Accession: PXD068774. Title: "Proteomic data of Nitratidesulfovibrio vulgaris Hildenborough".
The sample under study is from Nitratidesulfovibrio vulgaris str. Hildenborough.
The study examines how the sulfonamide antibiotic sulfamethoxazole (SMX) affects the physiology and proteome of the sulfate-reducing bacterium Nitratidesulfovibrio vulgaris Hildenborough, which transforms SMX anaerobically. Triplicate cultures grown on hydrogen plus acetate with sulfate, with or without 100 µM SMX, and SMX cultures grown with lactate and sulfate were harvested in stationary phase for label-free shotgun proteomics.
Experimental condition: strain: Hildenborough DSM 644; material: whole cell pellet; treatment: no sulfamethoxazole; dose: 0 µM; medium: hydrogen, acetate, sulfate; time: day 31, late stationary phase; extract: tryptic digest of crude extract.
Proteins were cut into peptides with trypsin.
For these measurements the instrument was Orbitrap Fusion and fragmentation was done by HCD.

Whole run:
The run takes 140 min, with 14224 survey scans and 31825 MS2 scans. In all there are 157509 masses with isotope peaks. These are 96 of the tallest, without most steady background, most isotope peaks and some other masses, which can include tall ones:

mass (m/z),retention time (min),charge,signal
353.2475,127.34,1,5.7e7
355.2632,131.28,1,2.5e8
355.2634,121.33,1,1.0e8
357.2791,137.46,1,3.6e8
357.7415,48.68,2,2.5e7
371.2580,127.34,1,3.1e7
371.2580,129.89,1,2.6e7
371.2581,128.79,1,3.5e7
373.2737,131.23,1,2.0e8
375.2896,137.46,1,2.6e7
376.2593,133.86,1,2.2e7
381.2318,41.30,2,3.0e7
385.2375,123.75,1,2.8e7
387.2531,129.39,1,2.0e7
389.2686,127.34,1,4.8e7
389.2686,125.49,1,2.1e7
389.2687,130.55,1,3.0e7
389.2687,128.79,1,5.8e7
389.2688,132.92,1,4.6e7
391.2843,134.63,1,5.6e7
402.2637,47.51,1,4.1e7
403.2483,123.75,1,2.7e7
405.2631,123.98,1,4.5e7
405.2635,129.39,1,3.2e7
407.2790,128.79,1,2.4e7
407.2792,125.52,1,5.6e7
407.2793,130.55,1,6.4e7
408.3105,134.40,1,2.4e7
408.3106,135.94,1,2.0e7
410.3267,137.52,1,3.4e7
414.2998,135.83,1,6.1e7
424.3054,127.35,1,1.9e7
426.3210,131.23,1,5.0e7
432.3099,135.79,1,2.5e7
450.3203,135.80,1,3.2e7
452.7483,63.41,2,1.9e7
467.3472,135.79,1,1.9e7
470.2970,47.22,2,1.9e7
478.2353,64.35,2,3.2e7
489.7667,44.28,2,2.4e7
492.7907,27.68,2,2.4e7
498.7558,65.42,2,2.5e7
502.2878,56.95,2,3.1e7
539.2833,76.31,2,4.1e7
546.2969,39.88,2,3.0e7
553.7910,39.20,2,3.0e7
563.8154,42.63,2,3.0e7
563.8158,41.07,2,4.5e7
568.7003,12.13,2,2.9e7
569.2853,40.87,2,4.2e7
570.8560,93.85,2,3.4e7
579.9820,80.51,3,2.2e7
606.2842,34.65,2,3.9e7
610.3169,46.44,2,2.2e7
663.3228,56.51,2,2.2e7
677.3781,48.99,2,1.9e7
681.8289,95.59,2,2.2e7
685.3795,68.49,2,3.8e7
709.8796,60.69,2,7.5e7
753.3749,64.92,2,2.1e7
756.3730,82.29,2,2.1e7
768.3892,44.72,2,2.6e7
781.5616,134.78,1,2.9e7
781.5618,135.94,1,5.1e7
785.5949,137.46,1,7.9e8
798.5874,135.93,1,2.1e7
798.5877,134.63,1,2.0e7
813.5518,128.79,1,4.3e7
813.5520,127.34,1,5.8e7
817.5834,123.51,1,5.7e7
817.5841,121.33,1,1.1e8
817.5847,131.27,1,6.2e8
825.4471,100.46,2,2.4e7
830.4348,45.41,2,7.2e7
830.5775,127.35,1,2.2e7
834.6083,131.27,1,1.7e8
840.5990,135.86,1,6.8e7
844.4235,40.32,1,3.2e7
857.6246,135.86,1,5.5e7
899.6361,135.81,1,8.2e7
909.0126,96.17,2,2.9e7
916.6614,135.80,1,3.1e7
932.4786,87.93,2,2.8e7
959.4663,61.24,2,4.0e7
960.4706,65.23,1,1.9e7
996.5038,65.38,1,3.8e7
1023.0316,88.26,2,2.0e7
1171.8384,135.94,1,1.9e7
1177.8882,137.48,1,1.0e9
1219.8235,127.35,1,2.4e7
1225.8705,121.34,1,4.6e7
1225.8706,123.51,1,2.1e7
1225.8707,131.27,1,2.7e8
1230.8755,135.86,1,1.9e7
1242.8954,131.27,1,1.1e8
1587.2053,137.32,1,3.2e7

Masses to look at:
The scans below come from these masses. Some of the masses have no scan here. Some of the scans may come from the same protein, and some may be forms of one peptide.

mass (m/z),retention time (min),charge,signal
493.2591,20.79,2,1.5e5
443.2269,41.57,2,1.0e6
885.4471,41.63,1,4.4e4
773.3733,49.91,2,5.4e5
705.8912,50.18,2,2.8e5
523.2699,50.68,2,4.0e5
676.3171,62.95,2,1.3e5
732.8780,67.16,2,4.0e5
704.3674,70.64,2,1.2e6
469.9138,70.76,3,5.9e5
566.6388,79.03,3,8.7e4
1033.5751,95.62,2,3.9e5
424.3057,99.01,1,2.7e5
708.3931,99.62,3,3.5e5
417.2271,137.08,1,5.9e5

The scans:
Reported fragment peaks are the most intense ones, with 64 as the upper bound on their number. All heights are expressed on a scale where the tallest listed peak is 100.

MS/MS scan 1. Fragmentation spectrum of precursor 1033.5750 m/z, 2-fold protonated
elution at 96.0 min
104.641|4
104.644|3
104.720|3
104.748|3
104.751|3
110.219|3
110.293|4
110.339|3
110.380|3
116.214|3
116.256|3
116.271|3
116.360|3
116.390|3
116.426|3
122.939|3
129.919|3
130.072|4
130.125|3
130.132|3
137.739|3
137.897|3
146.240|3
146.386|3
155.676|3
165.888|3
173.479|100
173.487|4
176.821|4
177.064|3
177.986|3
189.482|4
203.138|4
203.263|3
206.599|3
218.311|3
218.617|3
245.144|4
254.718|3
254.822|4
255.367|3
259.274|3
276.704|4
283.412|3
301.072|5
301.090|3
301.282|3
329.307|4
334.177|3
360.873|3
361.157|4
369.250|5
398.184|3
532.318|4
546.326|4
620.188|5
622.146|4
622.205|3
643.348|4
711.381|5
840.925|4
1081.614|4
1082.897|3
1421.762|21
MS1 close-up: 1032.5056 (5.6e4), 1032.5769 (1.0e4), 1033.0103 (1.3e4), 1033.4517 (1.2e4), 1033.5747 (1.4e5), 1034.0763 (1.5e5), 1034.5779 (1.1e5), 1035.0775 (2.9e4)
Fragment annotation:
1081.614: y9
1421.762: y12 +PNE
711.381: y12 2+
369.250: b4
532.318: b5 +Y
Peptide candidates:
  VVVAYIPNEPPRWPSLTK, 0.60

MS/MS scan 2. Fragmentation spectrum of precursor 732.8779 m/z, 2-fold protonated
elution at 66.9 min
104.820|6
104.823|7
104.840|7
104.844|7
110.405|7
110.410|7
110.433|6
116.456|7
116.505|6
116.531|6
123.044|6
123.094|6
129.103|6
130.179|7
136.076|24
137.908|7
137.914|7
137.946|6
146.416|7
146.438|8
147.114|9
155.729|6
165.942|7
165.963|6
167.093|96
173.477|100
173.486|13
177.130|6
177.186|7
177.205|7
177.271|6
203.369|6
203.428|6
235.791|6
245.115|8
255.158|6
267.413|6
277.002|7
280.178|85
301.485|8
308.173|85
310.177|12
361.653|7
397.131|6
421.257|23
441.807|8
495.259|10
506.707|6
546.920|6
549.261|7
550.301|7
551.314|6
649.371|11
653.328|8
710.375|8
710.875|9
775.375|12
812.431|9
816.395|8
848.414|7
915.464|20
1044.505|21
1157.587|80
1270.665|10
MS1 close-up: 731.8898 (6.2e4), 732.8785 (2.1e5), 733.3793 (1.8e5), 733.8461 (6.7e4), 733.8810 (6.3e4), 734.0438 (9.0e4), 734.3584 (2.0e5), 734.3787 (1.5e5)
Fragment annotation:
147.114: y1 +K
310.177: y2 +Y
495.259: y4 +NA
653.328: y6 +SA
816.395: y7 +Y
915.464: y8 +V
1044.505: y9 +E
1157.587: y10 +I
1270.665: y11 +I
308.173: b2 +[+57.0215]-HI
421.257: b3 +I
550.301: b4 +E
649.371: b5 +V
812.431: b6 +Y
129.103: y1-H2O
167.093: a1
280.178: a2
136.076: imm. Y
Peptide candidates:
  [+57.0215]-HIIEVYSANAYK, 0.55
  H[+57.0215]IIEVYSANAYK, 0.30
The doubt is over which residue is modified.

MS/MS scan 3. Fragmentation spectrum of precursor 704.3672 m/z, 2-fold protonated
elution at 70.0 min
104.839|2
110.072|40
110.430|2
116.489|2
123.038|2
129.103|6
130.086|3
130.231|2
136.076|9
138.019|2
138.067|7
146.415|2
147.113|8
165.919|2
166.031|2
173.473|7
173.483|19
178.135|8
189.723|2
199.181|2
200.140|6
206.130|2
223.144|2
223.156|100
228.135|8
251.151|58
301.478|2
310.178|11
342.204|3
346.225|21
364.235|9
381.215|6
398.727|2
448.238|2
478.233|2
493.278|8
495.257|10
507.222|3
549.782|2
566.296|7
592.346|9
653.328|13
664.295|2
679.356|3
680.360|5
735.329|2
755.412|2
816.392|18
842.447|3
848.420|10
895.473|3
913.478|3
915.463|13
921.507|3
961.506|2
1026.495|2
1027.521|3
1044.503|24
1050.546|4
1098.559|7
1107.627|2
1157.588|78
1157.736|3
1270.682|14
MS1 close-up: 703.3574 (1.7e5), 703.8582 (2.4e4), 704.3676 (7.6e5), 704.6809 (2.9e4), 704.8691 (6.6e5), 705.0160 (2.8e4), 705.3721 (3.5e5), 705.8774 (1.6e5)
Fragment annotation:
147.113: y1 +K
310.178: y2 +Y
381.215: y3 +A
495.257: y4 +N
566.296: y5 +A
653.328: y6 +S
816.392: y7 +Y
915.463: y8 +V
1044.503: y9 +E
1157.588: y10 +I
1270.682: y11 +I
251.151: b2 +HI
364.235: b3 +I
493.278: b4 +E
592.346: b5 +V
755.412: b6 +Y
842.447: b7 +S
913.478: b8 +A
1027.521: b9 +N
1098.559: b10 +A
549.782: b10 2+
129.103: y1-H2O
130.086: y1-NH3
478.233: y4-NH3
1026.495: y9-H2O
346.225: b3-H2O
895.473: b8-H2O
448.238: b8-H2O 2+
223.156: a2
342.204: internal-IEV
110.072: imm. H
136.076: imm. Y
Peptide candidates:
  HIIEVYSANAYK, 0.99

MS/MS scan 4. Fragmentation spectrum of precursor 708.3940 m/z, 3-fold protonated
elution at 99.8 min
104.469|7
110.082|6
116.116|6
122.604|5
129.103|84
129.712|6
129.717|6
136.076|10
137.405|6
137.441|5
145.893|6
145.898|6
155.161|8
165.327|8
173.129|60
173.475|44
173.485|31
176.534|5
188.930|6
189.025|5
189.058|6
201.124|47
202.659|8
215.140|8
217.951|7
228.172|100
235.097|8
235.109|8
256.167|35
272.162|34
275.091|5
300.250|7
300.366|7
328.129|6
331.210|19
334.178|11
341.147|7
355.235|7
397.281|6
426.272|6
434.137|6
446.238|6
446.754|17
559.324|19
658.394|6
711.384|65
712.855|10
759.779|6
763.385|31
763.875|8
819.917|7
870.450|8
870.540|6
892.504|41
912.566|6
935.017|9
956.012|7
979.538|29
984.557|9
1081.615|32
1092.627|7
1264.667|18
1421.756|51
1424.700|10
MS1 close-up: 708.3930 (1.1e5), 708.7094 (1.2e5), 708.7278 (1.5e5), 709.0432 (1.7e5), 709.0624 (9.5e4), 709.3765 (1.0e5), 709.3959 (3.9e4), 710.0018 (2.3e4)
Fragment annotation:
984.557: y8
1081.615: y9 +P
1421.756: y12 +PNE
711.384: y12 2+
256.167: b2 +[+57.0215]-VV
355.235: b3 +V
426.272: b4 +A
129.103: a1
228.172: a2
334.178: internal-VAY
341.147: internal-PNE
136.076: imm. Y
Peptide candidates:
  [+57.0215]-VVVAYIPNEPPRWPSLTK, 0.30

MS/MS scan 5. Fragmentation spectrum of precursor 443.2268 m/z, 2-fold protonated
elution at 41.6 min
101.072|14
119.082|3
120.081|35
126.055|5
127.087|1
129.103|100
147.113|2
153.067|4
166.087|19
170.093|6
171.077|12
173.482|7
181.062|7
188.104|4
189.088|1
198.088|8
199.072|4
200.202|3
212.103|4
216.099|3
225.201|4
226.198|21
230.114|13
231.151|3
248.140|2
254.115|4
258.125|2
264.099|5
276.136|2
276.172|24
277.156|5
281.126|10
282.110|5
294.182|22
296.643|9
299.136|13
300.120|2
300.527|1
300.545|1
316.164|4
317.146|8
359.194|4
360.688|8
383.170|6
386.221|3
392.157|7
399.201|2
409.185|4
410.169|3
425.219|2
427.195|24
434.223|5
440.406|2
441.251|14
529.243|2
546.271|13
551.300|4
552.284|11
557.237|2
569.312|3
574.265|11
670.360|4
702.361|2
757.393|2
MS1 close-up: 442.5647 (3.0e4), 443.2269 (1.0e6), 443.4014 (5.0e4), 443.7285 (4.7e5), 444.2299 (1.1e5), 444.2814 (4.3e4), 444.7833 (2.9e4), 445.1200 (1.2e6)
Fragment annotation:
166.087: y1 +F
294.182: y2 +K
441.251: y3 +F
569.312: y4 +Q
670.360: y5 +T
757.393: y6 +S
216.099: b2 +QS
317.146: b3 +T
360.688: b6 2+ +QFK
276.172: y2-H2O
277.156: y2-NH3
551.300: y4-H2O
552.284: y4-NH3
198.088: b2-H2O
199.072: b2-NH3
299.136: b3-H2O
300.120: b3-NH3
427.195: b4-H2O
574.265: b5-H2O
702.361: b6-H2O
101.072: a1
188.104: a2
434.223: prec-H2O 2+
171.077: internal-ST-H2O
189.088: internal-ST
212.103: internal-TQ-H2O
230.114: internal-TQ
248.140: internal-QF-CO
276.136: internal-QF
120.081: imm. F
Peptide candidates:
  QSTQFKF, 0.99

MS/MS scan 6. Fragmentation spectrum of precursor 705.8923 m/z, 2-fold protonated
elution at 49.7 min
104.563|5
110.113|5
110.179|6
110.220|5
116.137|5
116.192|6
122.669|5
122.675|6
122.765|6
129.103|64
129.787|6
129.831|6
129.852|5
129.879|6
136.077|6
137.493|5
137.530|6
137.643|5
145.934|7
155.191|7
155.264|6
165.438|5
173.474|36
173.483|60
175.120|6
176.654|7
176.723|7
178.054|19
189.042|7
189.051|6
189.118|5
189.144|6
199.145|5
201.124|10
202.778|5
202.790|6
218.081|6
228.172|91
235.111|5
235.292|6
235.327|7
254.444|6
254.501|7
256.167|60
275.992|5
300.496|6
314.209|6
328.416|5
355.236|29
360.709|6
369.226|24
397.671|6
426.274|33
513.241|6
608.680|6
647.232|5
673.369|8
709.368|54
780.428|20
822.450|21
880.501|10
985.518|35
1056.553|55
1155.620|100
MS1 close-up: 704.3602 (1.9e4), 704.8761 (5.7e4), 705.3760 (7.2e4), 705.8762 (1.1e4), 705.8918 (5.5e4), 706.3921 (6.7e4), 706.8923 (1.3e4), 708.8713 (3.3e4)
Fragment annotation:
175.120: y1 +R
369.226: y3 +PP
709.368: y6 +PNE
822.450: y7 +I
985.518: y8 +Y
1056.553: y9 +A
1155.620: y10 +V
256.167: b2 +[+57.0215]-VV
355.236: b3 +V
426.274: b4 +A
129.103: a1
228.172: a2
199.145: internal-VV
235.111: internal-AY
136.077: imm. Y
Peptide candidates:
  [+57.0215]-VVVAYIPNEPPR, 0.60

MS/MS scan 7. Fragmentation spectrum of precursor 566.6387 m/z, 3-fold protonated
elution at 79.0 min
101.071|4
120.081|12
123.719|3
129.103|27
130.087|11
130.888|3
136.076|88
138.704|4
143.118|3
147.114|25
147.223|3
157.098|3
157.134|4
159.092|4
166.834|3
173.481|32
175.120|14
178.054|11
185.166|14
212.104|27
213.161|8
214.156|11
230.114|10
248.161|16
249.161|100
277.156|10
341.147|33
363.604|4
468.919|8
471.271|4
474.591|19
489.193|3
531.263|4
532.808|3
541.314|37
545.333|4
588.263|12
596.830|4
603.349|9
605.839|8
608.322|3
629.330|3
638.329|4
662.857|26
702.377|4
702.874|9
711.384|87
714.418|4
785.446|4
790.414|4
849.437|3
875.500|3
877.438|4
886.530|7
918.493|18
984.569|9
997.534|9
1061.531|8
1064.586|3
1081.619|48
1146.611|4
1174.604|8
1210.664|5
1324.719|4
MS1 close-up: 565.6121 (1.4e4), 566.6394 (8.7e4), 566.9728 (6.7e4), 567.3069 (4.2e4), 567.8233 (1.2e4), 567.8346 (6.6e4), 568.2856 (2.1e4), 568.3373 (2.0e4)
Fragment annotation:
147.114: y1 +K
248.161: y2 +T
545.333: y5 +PSL
984.569: y8 +PRW
1081.619: y9 +P
541.314: y9 2+
1210.664: y10 +E
605.839: y10 2+
1324.719: y11 +N
662.857: y11 2+
711.384: y12 2+ +P
474.591: y12 3+
277.156: b2 +YI
129.103: y1-H2O
130.087: y1-NH3
1064.586: y9-NH3
596.830: y10-H2O 2+
702.377: y12-H2O 2+
702.874: y12-NH3 2+
249.161: a2
212.104: internal-PN
341.147: internal-PNE
136.076: imm. Y
159.092: imm. W
Peptide candidates:
  YIPNEPPRWPSLTK, 0.99

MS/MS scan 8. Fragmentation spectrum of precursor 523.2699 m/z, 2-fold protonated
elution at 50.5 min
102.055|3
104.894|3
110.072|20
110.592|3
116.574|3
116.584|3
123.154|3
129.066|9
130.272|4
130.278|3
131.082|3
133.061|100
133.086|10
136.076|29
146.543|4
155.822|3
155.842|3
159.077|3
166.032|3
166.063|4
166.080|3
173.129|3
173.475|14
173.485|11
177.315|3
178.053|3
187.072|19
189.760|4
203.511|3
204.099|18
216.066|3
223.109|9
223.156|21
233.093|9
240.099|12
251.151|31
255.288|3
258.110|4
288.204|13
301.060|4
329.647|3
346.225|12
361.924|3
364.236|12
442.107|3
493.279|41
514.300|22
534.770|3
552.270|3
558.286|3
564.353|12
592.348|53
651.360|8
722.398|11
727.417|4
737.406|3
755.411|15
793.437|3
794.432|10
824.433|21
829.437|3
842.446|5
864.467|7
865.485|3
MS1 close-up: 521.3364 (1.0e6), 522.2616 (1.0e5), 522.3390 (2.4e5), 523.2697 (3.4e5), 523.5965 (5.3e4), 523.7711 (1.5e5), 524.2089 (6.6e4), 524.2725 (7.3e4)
Relative to scan 3, the neutral mass is about 362.19 Da lighter. The peaks in common include scan 3's b2, b3, b4, b5, b6 and b7. Shifted by that mass: that scan's y4 to 133.061 (y1 here), y5 to 204.099 (y2 here).
Fragment annotation:
133.061: y1 +N
204.099: y2 +A
251.151: b2 +HI
364.236: b3 +I
493.279: b4 +E
592.348: b5 +V
755.411: b6 +Y
842.446: b7 +S
187.072: y2-NH3
346.225: b3-H2O
737.406: b6-H2O
824.433: b7-H2O
223.156: a2
564.353: a5
727.417: a6
131.082: internal-SA-CO
159.077: internal-SA
102.055: imm. E
110.072: imm. H
136.076: imm. Y
Peptide candidates:
  HIIEVYSAN, 0.99

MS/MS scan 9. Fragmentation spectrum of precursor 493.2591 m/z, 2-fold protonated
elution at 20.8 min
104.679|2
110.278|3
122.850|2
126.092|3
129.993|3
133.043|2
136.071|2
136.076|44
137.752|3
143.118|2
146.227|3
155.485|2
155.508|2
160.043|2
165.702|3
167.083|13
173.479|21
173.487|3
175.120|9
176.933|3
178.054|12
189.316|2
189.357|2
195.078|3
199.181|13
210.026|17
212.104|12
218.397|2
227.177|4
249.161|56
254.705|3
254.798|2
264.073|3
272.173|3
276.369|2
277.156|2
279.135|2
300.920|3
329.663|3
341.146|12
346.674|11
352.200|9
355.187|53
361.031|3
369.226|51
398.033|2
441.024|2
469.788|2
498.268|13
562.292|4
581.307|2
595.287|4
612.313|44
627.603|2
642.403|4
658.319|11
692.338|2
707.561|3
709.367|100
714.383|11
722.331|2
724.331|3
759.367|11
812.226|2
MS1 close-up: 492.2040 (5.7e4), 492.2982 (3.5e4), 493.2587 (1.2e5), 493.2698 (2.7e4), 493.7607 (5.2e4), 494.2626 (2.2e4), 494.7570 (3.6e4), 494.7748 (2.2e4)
Compared with scan 7, the neutral mass is about 712.39 Da lighter. The peaks in common include that scan's b2. Shifted by that mass, divided by the ion's charge: that scan's y8 to 272.173 (y2 here), y9 to 369.226 (y3 here), y10 to 498.268 (y4 here), y12 2+ to 355.187 (y6 2+ here).
Fragment annotation:
175.120: y1 +R
272.173: y2 +P
369.226: y3 +P
498.268: y4 +E
612.313: y5 +N
709.367: y6 +P
355.187: y6 2+
277.156: b2 +YI
352.200: y3-NH3
595.287: y5-NH3
692.338: y6-NH3
346.674: y6-NH3 2+
249.161: a2
212.104: internal-PN
341.146: internal-PNE
136.076: imm. Y
Peptide candidates:
  YIPNEPPR, 0.99

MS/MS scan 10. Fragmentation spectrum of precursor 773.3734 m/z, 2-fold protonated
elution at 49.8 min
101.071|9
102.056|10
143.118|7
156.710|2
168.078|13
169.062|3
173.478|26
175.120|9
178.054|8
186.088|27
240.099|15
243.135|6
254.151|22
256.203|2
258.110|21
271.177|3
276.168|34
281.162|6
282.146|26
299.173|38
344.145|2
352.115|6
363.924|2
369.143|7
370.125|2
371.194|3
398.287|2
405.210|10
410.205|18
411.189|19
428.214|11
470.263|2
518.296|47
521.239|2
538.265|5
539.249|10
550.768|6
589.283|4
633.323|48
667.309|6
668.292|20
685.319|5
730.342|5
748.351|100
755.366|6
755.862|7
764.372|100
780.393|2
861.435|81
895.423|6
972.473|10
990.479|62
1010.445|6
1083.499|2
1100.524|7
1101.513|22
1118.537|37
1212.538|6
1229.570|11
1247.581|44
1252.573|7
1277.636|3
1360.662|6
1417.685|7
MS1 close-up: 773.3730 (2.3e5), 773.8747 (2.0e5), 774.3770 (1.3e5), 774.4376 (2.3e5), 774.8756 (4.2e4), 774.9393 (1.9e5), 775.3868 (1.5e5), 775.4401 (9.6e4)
Fragment annotation: none
Peptide candidates: no peptide assigned

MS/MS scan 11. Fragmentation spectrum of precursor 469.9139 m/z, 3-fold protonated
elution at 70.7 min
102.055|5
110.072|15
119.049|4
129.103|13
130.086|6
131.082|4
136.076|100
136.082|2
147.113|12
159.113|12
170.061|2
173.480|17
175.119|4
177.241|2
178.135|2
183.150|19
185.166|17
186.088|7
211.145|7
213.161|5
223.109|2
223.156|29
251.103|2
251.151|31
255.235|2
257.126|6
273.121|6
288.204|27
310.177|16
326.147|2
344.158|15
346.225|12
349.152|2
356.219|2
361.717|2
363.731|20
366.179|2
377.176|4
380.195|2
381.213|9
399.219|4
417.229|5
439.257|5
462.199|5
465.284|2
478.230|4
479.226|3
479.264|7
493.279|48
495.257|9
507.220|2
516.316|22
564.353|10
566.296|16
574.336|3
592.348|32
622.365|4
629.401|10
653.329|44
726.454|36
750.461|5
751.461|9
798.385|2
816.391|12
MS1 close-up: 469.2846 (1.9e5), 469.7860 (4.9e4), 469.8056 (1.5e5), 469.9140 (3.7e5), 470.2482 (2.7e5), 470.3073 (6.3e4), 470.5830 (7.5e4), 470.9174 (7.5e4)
The same neutral mass as scan 3, at another charge. Shared peaks include scan 3's b5, y1, y2, y3, y4, y5, y6 and y7.
Fragment annotation:
147.113: y1 +K
310.177: y2 +Y
381.213: y3 +A
495.257: y4 +N
566.296: y5 +A
653.329: y6 +S
816.391: y7 +Y
251.151: b2 +HI
493.279: b4 +IE
592.348: b5 +V
129.103: y1-H2O
130.086: y1-NH3
478.230: y4-NH3
798.385: y7-H2O
346.225: b3-H2O
574.336: b5-H2O
223.156: a2
465.284: a4
564.353: a5
186.088: internal-AN
223.109: internal-YS-CO
251.103: internal-YS
257.126: internal-ANA
273.121: internal-SAN
344.158: internal-SANA
349.152: internal-NAY
356.219: internal-IIE
102.055: imm. E
110.072: imm. H
136.076: imm. Y
Peptide candidates:
  HIIEVYSANAYK, 0.99

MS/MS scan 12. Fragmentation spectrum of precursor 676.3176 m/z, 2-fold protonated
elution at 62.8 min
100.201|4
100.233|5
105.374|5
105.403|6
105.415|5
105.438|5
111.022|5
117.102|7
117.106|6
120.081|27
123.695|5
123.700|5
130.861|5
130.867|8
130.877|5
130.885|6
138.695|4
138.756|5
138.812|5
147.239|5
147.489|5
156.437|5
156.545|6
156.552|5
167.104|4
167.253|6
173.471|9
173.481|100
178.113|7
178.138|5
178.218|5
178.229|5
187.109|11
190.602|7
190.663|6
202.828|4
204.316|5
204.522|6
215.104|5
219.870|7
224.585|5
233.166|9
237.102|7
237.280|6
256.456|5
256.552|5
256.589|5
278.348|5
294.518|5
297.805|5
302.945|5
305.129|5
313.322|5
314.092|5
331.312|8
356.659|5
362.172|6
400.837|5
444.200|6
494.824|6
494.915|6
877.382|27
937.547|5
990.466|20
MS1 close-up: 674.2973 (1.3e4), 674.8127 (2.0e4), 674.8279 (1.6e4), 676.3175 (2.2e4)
Fragment annotation:
877.382: y7
990.466: y8 +I
215.104: b2 +DV
362.172: b3 +F
187.109: a2
120.081: imm. F
Peptide candidates:
  DVFINDEWSAR, 0.90

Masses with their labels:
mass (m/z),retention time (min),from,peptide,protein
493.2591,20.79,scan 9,YIPNEPPR,dsvB
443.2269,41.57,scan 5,QSTQFKF,dsvB
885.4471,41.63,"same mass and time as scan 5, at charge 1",QSTQFKF,dsvB
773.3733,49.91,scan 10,unlabelled,-
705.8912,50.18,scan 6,[+57.0215]-VVVAYIPNEPPR (uncertain),"dsvB, if the peptide is right"
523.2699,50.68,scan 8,HIIEVYSAN,dsvB
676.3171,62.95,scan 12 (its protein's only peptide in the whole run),DVFINDEWSAR,Uncharacterized protein (A0A0H3A950) (rests on one peptide)
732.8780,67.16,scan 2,[+57.0215]-HIIEVYSANAYK (site uncertain),dsvB
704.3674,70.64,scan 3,HIIEVYSANAYK,dsvB
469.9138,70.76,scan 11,HIIEVYSANAYK,dsvB
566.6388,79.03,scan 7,YIPNEPPRWPSLTK,dsvB
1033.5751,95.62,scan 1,VVVAYIPNEPPRWPSLTK (uncertain),"dsvB, if the peptide is right"
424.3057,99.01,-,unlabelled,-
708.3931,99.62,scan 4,[+57.0215]-VVVAYIPNEPPRWPSLTK (only a guess),"dsvB, if the peptide is right"
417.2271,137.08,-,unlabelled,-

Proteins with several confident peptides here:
- Scans 2, 3, 5, 7, 8, 9 and 11: 5 peptides of Sulfite reductase, dissimilatory-type subunit beta (dsvB, P45575). These scans cover residues 305-318, 322-333 and 375-381 of its 381 residues. Scans 1, 4 and 6 may belong here too.